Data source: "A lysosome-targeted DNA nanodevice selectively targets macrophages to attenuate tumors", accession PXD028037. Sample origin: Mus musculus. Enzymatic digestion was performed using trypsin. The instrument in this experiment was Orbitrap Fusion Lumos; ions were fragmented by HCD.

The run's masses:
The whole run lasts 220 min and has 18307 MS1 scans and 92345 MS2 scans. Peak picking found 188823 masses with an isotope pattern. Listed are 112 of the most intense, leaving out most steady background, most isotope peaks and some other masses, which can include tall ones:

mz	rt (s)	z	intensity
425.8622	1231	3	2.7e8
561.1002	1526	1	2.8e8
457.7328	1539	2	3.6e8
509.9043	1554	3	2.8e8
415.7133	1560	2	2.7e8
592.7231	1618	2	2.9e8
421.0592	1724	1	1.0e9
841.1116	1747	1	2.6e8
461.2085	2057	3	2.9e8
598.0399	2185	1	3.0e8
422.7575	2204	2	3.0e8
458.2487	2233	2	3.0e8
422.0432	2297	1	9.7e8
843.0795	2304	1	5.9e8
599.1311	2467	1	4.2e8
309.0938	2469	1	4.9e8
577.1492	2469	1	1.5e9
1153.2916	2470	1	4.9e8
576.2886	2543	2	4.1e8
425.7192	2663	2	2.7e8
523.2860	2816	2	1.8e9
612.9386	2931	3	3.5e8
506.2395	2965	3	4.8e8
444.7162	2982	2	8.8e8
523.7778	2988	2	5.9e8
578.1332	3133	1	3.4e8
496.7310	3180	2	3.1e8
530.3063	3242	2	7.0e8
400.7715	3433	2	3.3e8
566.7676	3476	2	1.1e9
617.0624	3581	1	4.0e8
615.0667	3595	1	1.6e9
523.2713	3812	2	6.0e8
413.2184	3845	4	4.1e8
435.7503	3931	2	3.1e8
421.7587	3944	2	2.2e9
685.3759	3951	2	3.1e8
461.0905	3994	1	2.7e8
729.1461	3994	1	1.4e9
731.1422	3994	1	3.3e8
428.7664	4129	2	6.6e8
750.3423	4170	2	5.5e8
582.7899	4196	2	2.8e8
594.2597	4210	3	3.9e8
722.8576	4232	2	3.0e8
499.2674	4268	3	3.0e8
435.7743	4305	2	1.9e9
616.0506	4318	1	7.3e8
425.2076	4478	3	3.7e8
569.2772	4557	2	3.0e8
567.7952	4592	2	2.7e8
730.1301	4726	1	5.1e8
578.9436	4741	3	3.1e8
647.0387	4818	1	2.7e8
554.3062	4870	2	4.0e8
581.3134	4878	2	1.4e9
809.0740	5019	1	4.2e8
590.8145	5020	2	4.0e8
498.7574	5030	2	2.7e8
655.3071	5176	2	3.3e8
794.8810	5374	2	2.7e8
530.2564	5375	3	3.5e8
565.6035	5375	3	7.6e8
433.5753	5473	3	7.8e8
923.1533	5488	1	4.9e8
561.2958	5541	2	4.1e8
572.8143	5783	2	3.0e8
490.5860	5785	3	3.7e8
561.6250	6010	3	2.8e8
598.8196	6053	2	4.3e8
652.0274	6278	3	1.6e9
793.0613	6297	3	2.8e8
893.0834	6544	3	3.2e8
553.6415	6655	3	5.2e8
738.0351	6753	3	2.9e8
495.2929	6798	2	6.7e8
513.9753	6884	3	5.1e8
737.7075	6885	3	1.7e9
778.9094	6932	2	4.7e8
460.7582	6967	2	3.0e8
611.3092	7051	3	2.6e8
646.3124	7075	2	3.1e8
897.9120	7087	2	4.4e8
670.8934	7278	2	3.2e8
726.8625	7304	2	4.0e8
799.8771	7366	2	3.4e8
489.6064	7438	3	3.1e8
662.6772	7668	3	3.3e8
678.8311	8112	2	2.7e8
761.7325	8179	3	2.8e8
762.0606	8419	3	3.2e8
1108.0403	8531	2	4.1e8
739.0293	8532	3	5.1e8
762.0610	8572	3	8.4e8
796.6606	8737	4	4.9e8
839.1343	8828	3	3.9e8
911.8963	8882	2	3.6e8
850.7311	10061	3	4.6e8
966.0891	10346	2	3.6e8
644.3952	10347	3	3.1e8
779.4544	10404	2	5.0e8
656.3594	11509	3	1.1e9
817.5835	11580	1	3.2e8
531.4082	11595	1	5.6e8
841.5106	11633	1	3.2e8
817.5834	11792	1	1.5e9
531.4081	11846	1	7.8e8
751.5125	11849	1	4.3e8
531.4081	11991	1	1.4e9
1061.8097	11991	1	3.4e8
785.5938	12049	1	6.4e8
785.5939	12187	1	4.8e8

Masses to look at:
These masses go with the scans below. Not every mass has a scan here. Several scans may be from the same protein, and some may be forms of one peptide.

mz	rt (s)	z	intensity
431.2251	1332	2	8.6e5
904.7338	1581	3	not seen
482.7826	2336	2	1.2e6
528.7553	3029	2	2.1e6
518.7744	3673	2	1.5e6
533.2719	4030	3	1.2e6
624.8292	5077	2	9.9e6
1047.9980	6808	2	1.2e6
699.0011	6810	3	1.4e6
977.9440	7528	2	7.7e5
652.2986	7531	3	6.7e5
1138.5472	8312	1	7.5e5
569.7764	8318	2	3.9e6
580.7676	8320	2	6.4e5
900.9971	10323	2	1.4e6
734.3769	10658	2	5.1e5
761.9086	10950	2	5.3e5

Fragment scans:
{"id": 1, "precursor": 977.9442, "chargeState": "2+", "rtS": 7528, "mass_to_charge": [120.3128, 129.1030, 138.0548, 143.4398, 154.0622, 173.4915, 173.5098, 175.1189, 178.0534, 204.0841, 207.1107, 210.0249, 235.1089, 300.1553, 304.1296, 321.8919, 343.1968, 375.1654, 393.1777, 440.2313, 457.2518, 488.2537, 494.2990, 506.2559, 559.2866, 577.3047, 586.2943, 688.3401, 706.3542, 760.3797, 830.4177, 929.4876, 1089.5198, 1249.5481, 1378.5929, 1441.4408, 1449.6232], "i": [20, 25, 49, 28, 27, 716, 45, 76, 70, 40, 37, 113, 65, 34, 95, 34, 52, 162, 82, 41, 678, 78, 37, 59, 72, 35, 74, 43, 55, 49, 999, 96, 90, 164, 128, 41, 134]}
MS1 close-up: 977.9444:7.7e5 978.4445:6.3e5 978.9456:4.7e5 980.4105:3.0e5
Best hit: SFSALAEC[Carbamidomethyl]C[Carbamidomethyl]VPFEPGQR - high
Protein: GEM-interacting protein (Gmip, Q6PGG2)
Fragment annotation: 175.1189 -> y1, 207.1107 -> a2, 235.1089 -> b2, 304.1296 -> b3-H2O, 343.1968 -> internal-SALA, 375.1654 -> b4-H2O, 393.1777 -> b4, 440.2313 -> y4-NH3, 457.2518 -> y4, 488.2537 -> b5-H2O, 506.2559 -> b5, 559.2866 -> b6-H2O, 577.3047 -> b6, 586.2943 -> y5, 688.3401 -> b7-H2O, 830.4177 -> y7, 929.4876 -> y8, 1089.5198 -> y9, 1249.5481 -> y10, 1378.5929 -> y11, 1449.6232 -> y12

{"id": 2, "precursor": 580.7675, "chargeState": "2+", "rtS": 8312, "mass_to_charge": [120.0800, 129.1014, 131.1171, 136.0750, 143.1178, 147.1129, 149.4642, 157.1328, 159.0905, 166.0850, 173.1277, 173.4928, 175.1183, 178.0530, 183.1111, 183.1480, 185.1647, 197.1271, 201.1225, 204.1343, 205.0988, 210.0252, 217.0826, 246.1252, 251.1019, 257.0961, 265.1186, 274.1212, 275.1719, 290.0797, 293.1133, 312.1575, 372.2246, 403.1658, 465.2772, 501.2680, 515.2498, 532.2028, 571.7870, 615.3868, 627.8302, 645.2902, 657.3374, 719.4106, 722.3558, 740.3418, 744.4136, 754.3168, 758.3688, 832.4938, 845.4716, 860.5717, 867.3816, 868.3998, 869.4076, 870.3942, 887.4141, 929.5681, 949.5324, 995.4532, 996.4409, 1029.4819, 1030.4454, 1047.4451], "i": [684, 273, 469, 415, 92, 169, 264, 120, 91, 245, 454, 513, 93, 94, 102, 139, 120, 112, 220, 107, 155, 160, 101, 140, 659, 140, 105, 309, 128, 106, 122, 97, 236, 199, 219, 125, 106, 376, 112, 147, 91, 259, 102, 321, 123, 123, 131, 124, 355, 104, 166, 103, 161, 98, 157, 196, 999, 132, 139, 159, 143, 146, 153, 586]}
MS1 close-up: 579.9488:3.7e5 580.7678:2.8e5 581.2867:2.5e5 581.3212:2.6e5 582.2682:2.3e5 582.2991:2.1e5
Best hit: LC[Carbamidomethyl]ELLSEQF plus a sodium ion in place of a proton (+21.982 Da), site not determined - fairly high
Protein: AP-2 complex subunit alpha-2 (Ap2a2, P17427)
Fragment annotation: 120.0800 -> F immonium, 166.0850 -> y1, 246.1252 -> a2, 274.1212 -> b2, 403.1658 -> b3, 532.2028 -> y4, 645.2902 -> y5, 758.3688 -> y6, 867.3816 -> b7, 869.4076 -> y7-H2O, 870.3942 -> y7-NH3, 887.4141 -> y7, 995.4532 -> b8, 1047.4451 -> y8

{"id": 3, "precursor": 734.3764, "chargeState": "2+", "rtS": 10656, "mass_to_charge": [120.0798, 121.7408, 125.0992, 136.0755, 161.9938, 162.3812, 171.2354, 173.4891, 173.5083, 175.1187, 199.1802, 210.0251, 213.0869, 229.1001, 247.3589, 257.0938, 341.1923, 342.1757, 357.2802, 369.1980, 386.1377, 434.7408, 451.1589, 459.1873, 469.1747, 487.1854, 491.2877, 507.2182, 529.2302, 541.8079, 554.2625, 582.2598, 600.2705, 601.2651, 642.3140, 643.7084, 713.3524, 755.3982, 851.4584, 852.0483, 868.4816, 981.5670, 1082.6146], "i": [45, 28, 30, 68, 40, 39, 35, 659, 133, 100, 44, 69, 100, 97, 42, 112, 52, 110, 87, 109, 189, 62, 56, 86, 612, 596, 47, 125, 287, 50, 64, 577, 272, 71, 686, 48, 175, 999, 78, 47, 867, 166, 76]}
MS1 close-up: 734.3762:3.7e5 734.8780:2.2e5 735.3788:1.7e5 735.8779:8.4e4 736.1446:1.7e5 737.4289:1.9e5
Best hit: C[Pyro-carbamidomethyl]LETLLILC[Carbamidomethyl]GHR - medium
Protein: GEM-interacting protein (Gmip, Q6PGG2), if the peptide is right
Fragment annotation: 175.1187 -> y1, 229.1001 -> a2, 257.0938 -> b2, 369.1980 -> y3, 386.1377 -> b3, 434.7408 -> y7++, 459.1873 -> a4, 469.1747 -> b4-H2O, 487.1854 -> b4, 491.2877 -> y8++, 529.2302 -> y4, 541.8079 -> y9++, 582.2598 -> b5-H2O, 600.2705 -> b5, 642.3140 -> y5, 713.3524 -> b6, 755.3982 -> y6, 851.4584 -> y7-NH3, 868.4816 -> y7, 981.5670 -> y8, 1082.6146 -> y9

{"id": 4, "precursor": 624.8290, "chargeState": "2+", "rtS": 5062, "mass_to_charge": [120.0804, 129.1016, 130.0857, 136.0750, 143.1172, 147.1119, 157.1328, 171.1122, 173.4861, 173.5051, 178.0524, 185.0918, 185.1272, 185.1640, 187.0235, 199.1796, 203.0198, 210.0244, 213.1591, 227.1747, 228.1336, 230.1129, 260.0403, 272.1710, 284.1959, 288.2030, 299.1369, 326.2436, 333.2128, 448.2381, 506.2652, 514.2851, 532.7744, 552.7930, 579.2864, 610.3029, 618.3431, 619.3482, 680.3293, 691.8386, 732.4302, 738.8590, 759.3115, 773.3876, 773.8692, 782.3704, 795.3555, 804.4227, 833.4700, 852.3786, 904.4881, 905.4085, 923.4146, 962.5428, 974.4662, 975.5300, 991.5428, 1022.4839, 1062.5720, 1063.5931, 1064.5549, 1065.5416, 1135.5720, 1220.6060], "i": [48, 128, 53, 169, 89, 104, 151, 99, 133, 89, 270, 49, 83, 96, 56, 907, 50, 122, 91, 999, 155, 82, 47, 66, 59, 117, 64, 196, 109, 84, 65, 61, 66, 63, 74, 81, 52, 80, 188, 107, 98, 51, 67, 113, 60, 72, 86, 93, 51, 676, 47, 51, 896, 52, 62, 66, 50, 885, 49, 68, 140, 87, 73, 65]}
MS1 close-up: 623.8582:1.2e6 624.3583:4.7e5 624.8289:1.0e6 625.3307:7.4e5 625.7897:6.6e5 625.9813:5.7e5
Best hit: ILVAGDTMDSVK - high
Protein: AP-2 complex subunit alpha-2 (Ap2a2, P17427)
Fragment annotation: 129.1016 -> y1-H2O, 130.0857 -> y1-NH3, 143.1172 -> internal-VA-CO, 147.1119 -> y1, 171.1122 -> internal-VA, 185.1640 -> internal-LV-CO, 199.1796 -> a2, 213.1591 -> internal-LV, 227.1747 -> b2, 228.1336 -> internal-VAG, 284.1959 -> internal-LVA, 326.2436 -> b3, 333.2128 -> y3, 448.2381 -> y4, 579.2864 -> y5, 680.3293 -> y6, 795.3555 -> y7, 852.3786 -> y8, 905.4085 -> y9-H2O, 923.4146 -> y9, 1022.4839 -> y10, 1135.5720 -> y11

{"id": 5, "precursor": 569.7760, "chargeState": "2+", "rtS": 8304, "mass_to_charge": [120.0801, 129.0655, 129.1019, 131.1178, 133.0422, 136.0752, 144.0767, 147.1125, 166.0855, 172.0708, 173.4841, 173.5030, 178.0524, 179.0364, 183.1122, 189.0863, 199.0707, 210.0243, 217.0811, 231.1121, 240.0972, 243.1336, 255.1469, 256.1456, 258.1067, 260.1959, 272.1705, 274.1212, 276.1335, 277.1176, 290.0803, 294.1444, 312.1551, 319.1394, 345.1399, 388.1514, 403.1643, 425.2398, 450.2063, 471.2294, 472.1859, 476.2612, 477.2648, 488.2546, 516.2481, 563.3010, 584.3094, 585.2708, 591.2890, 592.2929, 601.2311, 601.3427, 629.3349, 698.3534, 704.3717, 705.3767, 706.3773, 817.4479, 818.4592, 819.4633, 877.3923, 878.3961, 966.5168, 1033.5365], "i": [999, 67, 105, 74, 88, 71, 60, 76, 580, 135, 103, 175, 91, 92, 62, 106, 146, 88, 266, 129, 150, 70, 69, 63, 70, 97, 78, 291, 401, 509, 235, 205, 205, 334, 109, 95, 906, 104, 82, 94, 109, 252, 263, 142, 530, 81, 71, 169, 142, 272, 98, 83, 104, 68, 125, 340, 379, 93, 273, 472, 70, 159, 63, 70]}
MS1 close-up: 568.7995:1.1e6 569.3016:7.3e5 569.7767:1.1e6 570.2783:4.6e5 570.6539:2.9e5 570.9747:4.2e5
Relative to scan 2, this peptide measures about 21.98 Da lighter. The peaks in common include that scan's b2, b3 and y1.
Best hit: LC[Carbamidomethyl]ELLSEQF - high
Protein: AP-2 complex subunit alpha-2 (Ap2a2, P17427)
Fragment annotation: 120.0801 -> F immonium, 133.0422 -> C(cam) immonium, 166.0855 -> y1, 274.1212 -> b2, 276.1335 -> y2-H2O, 277.1176 -> y2-NH3, 294.1444 -> y2, 345.1399 -> internal-SEQ, 403.1643 -> b3, 488.2546 -> a4, 516.2481 -> b4, 629.3349 -> b5, 698.3534 -> b6-H2O

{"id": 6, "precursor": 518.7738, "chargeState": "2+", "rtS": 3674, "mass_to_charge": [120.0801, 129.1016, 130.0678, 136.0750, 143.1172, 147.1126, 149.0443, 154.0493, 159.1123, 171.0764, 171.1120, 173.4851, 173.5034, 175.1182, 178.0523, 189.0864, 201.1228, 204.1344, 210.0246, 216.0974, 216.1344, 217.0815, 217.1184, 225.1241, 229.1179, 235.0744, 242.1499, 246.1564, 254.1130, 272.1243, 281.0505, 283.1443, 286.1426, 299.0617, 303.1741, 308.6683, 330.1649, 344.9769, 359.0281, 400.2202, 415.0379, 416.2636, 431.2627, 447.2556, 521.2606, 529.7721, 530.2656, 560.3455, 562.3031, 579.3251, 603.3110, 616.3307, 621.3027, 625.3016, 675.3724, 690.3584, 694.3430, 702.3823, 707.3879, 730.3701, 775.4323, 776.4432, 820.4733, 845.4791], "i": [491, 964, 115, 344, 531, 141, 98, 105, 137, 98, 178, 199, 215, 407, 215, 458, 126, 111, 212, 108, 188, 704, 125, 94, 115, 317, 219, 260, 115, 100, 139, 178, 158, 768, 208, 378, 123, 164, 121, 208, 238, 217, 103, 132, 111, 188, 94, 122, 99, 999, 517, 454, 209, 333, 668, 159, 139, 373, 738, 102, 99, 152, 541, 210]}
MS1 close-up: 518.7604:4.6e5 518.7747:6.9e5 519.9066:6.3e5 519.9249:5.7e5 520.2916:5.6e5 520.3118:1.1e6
Best hit: SELQYIQR - high
Protein: GEM-interacting protein (Gmip, Q6PGG2)
Fragment annotation: 136.0750 -> Y immonium, 175.1182 -> y1, 189.0864 -> a2, 217.0815 -> b2, 303.1741 -> y2, 330.1649 -> b3, 416.2636 -> y3, 562.3031 -> y4-NH3, 579.3251 -> y4, 690.3584 -> y5-NH3, 707.3879 -> y5, 820.4733 -> y6

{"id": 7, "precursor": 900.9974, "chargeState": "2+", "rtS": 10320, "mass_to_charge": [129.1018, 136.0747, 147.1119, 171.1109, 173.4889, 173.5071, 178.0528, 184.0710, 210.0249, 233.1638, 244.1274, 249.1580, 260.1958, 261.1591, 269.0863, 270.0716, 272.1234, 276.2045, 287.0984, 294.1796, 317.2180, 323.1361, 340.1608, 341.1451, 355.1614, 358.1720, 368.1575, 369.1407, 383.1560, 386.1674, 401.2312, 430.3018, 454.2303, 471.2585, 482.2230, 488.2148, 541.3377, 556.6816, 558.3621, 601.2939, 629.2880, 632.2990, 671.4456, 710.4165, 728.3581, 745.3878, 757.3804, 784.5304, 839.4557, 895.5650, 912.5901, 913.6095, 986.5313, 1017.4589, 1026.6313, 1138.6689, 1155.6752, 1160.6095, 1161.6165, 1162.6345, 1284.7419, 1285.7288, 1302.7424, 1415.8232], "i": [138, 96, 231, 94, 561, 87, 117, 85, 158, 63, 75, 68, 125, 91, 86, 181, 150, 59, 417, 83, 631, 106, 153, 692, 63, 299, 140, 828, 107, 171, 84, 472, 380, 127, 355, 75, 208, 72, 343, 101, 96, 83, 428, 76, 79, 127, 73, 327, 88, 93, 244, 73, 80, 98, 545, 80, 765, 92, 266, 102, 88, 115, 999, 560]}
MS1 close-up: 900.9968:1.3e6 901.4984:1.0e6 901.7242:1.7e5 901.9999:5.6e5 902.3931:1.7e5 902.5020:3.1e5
Best hit: NN[Deamidated]GVLFENQLLQIGLK - high
Protein: AP-2 complex subunit alpha-2 (Ap2a2, P17427)
Fragment annotation: 129.1018 -> y1-H2O, 147.1119 -> y1, 171.1109 -> internal-IG, 233.1638 -> internal-LF-CO, 260.1958 -> y2, 261.1591 -> internal-LF, 269.0863 -> b3-H2O, 270.0716 -> b3-NH3, 272.1234 -> internal-N[Deamidated]GV, 287.0984 -> b3, 317.2180 -> y3, 358.1720 -> a4, 368.1575 -> b4-H2O, 369.1407 -> b4-NH3, 386.1674 -> b4, 430.3018 -> y4, 482.2230 -> b5-NH3, 541.3377 -> y5-NH3, 558.3621 -> y5, 629.2880 -> b6-NH3, 671.4456 -> y6, 784.5304 -> y7, 895.5650 -> y8-NH3, 912.5901 -> y8, 1017.4589 -> b9, 1026.6313 -> y9, 1155.6752 -> y10, 1284.7419 -> y11-H2O, 1285.7288 -> y11-NH3, 1302.7424 -> y11, 1415.8232 -> y12

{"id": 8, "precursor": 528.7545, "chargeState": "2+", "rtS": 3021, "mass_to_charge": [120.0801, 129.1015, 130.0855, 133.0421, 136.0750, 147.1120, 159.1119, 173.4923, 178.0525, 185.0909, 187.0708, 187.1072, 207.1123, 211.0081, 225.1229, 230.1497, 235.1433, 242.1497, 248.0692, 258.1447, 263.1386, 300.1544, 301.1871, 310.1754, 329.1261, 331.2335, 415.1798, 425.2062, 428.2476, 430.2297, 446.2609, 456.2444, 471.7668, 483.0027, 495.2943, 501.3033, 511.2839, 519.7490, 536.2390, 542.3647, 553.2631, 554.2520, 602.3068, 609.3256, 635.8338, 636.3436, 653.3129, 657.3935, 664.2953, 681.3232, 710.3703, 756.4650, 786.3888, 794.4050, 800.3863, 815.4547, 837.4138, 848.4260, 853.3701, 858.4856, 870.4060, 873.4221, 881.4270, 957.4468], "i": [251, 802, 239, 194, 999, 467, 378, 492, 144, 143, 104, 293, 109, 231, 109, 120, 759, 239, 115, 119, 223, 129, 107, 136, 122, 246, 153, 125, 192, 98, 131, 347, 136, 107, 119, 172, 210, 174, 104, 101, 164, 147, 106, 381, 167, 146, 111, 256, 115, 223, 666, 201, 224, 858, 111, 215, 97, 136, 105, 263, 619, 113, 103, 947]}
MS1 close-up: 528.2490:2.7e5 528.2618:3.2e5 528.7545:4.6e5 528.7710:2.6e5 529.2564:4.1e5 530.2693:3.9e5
Best hit: VSC[Carbamidomethyl]TYDALK - high
Protein: Triggering receptor expressed on myeloid cells 2 (Trem2, Q99NH8)
Fragment annotation: 129.1015 -> y1-H2O, 130.0855 -> y1-NH3, 133.0421 -> C(cam) immonium, 136.0750 -> Y immonium, 147.1120 -> y1, 159.1119 -> a2, 187.1072 -> b2, 300.1544 -> internal-DAL, 329.1261 -> b3-H2O, 331.2335 -> y3, 428.2476 -> y4-H2O, 446.2609 -> y4, 519.7490 -> p-H2O++, 609.3256 -> y5, 710.3703 -> y6, 853.3701 -> y7-NH3, 870.4060 -> y7, 957.4468 -> y8

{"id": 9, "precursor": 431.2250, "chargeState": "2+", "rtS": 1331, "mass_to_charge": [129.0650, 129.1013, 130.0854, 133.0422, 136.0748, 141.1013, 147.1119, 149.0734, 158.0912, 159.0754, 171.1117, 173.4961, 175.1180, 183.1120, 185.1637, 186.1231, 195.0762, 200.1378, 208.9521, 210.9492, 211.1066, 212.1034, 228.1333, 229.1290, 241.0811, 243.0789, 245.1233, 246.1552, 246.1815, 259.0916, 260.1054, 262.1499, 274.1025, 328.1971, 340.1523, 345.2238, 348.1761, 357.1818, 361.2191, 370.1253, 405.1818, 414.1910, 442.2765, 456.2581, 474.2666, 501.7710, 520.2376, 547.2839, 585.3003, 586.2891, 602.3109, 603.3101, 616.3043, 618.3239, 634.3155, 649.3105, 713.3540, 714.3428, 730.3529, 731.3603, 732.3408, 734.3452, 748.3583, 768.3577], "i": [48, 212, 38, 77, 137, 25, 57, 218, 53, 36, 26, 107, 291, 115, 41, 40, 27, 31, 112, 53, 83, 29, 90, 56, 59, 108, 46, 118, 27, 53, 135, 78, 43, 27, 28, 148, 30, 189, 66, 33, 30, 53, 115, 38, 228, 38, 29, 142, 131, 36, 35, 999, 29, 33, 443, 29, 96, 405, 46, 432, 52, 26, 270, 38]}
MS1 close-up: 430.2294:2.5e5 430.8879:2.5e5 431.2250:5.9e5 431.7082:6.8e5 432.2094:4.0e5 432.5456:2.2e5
Best hit: LNSDAVSR - high
Protein: GEM-interacting protein (Gmip, Q6PGG2)
Fragment annotation: 158.0912 -> y1-NH3, 175.1180 -> y1, 200.1378 -> a2, 211.1066 -> b2-NH3, 228.1333 -> b2, 245.1233 -> y2-NH3, 262.1499 -> y2, 274.1025 -> internal-SDA, 361.2191 -> y3, 547.2839 -> y5, 616.3043 -> y6-H2O, 634.3155 -> y6, 730.3529 -> y7-H2O, 748.3583 -> y7

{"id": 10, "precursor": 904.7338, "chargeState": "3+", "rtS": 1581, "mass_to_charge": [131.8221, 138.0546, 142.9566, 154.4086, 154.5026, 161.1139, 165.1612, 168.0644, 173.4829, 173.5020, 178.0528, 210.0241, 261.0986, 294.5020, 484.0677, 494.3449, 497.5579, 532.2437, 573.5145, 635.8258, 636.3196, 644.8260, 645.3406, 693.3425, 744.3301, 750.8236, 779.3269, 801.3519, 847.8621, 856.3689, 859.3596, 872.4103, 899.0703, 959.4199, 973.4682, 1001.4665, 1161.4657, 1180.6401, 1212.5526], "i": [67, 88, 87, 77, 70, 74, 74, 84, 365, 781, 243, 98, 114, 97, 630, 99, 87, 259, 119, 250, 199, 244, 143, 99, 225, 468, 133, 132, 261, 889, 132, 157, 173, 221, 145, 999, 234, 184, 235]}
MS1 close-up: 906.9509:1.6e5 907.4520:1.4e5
Best hit: RQQQETTEPGGPGGGASDTGGPDGGGGER - fairly high
Protein: E3 ubiquitin-protein ligase RING1 (Ring1, O35730)
Fragment annotation: 532.2437 -> y6, 744.3301 -> y8, 750.8236 -> y18++, 779.3269 -> y19++, 801.3519 -> y9, 847.8621 -> y21-NH3++, 856.3689 -> y21++, 872.4103 -> b7, 899.0703 -> p-NH3+++, 959.4199 -> y11, 973.4682 -> a8, 1001.4665 -> b8, 1161.4657 -> y13, 1212.5526 -> b11

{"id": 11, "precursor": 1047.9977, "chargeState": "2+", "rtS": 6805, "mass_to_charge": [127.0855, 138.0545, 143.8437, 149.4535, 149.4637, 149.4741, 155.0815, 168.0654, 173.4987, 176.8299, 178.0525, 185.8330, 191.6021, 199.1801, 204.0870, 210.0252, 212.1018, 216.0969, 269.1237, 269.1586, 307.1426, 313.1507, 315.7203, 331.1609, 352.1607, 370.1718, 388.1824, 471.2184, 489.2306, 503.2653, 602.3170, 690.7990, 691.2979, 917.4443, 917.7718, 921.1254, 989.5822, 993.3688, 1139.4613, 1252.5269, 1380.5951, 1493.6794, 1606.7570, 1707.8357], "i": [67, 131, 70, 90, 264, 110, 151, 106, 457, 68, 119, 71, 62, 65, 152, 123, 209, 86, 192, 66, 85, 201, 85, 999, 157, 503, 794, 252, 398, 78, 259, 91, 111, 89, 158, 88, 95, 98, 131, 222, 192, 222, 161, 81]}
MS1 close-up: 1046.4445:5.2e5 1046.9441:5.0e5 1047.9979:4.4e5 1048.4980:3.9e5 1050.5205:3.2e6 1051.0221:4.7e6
Best hit: GLDC[Carbamidomethyl]GQDAGHQLQILTGPGGT - fairly high
Protein: Triggering receptor expressed on myeloid cells 2 (Trem2, Q99NH8)
Fragment annotation: 127.0855 -> internal-GP-CO, 155.0815 -> internal-GP, 212.1018 -> internal-GPG, 216.0969 -> y3-H2O, 269.1237 -> internal-GPGG, 313.1507 -> y4-H2O, 331.1609 -> y4, 370.1718 -> y5-H2O, 388.1824 -> y5, 471.2184 -> y6-H2O, 489.2306 -> y6, 602.3170 -> y7, 690.7990 -> b13++, 691.2979 -> b13++ iso1, 993.3688 -> b10-H2O, 1139.4613 -> b11, 1252.5269 -> b12, 1380.5951 -> b13, 1493.6794 -> b14, 1606.7570 -> b15, 1707.8357 -> b16

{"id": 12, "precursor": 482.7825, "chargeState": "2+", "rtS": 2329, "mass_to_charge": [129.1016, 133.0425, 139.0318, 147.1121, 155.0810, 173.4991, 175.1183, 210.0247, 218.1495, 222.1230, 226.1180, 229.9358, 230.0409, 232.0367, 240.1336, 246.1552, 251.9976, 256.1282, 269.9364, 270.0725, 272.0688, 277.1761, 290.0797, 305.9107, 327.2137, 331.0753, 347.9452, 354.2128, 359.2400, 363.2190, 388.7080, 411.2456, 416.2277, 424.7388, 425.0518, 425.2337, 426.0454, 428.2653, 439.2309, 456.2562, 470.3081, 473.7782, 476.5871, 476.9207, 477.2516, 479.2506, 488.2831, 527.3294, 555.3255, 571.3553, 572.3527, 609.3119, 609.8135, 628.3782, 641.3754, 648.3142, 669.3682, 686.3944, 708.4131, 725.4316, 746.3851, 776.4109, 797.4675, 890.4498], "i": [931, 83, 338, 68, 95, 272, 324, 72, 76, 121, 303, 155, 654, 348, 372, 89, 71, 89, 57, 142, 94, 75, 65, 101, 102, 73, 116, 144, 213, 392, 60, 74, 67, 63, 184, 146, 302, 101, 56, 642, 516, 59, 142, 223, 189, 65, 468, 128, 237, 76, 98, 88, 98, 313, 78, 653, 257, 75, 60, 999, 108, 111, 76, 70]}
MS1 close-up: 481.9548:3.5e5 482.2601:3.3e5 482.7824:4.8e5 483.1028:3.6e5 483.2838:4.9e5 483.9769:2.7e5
Best hit: [Gln->pyro-Glu]-QKPGTPVVR - high
Protein: Triggering receptor expressed on myeloid cells 2 (Trem2, Q99NH8)
Fragment annotation: 175.1183 -> y1, 222.1230 -> b2-H2O, 240.1336 -> b2, 256.1282 -> internal-PGT, 277.1761 -> y5-H2O++, 354.2128 -> y7-H2O++, 363.2190 -> y7++, 470.3081 -> y4, 473.7782 -> p-H2O++, 571.3553 -> y5, 628.3782 -> y6, 725.4316 -> y7
Probable second peptide in the scan: RGLEVNKC[Carbamidomethyl]EIAR [z=3] - 246.1552 -> y2, 327.2137 -> b3, 359.2400 -> y3, 456.2562 -> b4, 488.2831 -> y4, 555.3255 -> b5, 648.3142 -> y5, 669.3682 -> b6, 776.4109 -> y6, 797.4675 -> b7, 890.4498 -> y7

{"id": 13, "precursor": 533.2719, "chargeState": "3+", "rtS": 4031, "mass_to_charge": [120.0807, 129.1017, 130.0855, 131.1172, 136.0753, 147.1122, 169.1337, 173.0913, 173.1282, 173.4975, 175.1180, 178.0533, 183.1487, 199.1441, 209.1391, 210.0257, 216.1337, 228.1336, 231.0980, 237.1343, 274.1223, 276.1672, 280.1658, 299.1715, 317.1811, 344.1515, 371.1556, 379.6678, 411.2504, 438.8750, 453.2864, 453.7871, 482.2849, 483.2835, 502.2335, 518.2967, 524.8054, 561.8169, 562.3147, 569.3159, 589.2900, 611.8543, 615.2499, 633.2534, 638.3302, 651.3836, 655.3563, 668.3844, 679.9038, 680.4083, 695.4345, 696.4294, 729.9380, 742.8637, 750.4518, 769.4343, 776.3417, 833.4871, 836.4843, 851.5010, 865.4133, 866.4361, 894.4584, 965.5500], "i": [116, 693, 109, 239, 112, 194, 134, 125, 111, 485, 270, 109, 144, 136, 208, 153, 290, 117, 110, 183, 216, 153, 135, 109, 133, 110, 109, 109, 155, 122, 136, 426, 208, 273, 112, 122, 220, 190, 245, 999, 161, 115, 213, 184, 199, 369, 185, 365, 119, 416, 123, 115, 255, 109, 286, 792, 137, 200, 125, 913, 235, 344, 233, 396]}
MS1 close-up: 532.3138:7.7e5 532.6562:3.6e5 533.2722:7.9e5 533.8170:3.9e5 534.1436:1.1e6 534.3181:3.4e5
Best hit: LC[Carbamidomethyl]EETPVTVSAVHR - high
Protein: GEM-interacting protein (Gmip, Q6PGG2)
Fragment annotation: 175.1180 -> y1, 274.1223 -> b2, 411.2504 -> y3, 482.2849 -> y4, 483.2835 -> y9++, 524.8054 -> y10-H2O++, 569.3159 -> y5, 615.2499 -> b5-H2O, 633.2534 -> b5, 668.3844 -> y6, 742.8637 -> y13++, 769.4343 -> y7, 965.5500 -> y9

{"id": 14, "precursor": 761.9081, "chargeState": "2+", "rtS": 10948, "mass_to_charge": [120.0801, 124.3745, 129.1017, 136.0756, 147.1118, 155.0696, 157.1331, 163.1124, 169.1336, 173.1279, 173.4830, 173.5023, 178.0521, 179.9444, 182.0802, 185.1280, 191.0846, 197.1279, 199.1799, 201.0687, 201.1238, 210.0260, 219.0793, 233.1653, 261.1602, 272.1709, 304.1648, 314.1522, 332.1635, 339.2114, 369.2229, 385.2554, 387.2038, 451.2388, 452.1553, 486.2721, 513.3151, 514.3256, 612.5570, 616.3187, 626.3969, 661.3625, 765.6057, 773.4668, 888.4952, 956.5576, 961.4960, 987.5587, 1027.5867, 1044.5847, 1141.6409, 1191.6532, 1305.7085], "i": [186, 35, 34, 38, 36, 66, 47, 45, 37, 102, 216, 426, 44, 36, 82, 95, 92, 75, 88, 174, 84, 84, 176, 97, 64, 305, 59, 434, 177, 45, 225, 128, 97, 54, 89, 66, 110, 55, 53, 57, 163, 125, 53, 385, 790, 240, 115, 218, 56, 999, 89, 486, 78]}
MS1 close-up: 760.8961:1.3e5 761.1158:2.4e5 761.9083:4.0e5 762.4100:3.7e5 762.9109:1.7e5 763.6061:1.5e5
Best hit: MSLFGVDFLQLPR - high
Protein: GEM-interacting protein (Gmip, Q6PGG2)
Fragment annotation: 120.0801 -> F immonium, 173.1279 -> internal-SL-CO, 191.0846 -> a2, 201.0687 -> b2-H2O, 201.1238 -> internal-SL, 219.0793 -> b2, 233.1653 -> internal-LF-CO, 261.1602 -> internal-LF, 272.1709 -> y2, 304.1648 -> a3, 314.1522 -> b3-H2O, 332.1635 -> b3, 385.2554 -> y3, 513.3151 -> y4, 626.3969 -> y5, 773.4668 -> y6, 888.4952 -> y7, 987.5587 -> y8, 1044.5847 -> y9, 1191.6532 -> y10

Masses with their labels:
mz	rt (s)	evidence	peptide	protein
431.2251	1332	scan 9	LNSDAVSR	Gmip
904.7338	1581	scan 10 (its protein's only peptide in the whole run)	RQQQETTEPGGPGGGASDTGGPDGGGGER	Ring1 (rests on one peptide)
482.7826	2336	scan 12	[Gln->pyro-Glu]-QKPGTPVVR	Trem2
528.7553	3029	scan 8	VSC[Carbamidomethyl]TYDALK	Trem2
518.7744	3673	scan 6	SELQYIQR	Gmip
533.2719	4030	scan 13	LC[Carbamidomethyl]EETPVTVSAVHR	Gmip
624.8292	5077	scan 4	ILVAGDTMDSVK	Ap2a2
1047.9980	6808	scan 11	GLDC[Carbamidomethyl]GQDAGHQLQILTGPGGT	Trem2
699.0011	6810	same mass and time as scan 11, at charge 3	GLDC[Carbamidomethyl]GQDAGHQLQILTGPGGT	Trem2
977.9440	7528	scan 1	SFSALAEC[Carbamidomethyl]C[Carbamidomethyl]VPFEPGQR	Gmip
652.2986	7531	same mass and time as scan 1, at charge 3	SFSALAEC[Carbamidomethyl]C[Carbamidomethyl]VPFEPGQR	Gmip
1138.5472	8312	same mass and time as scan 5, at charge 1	LC[Carbamidomethyl]ELLSEQF	Ap2a2
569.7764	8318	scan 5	LC[Carbamidomethyl]ELLSEQF	Ap2a2
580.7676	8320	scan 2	LC[Carbamidomethyl]ELLSEQF with a sodium ion in place of a proton (+21.982 Da) (unlocalised)	Ap2a2
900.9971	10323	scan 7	NN[Deamidated]GVLFENQLLQIGLK	Ap2a2
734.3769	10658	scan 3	C[Pyro-carbamidomethyl]LETLLILC[Carbamidomethyl]GHR (uncertain)	Gmip, if the peptide is right
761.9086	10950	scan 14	MSLFGVDFLQLPR	Gmip

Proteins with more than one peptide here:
- Scans 1, 6, 9, 13 and 14: 5 peptides of GEM-interacting protein (Gmip, Q6PGG2). These scans cover residues 220-227, 332-348, 545-557, 893-906 and 948-955 of its 971 residues. Scan 3 may belong here too.
- Scans 2, 4, 5 and 7: 3 peptides of AP-2 complex subunit alpha-2 (Ap2a2, P17427). These scans cover residues 154-165, 712-727 and 930-938 of its 938 residues.
- Scans 8, 11 and 12: 3 peptides of Triggering receptor expressed on myeloid cells 2 (Trem2, Q99NH8). These scans cover residues 34-42 and 198-227 of its 227 residues.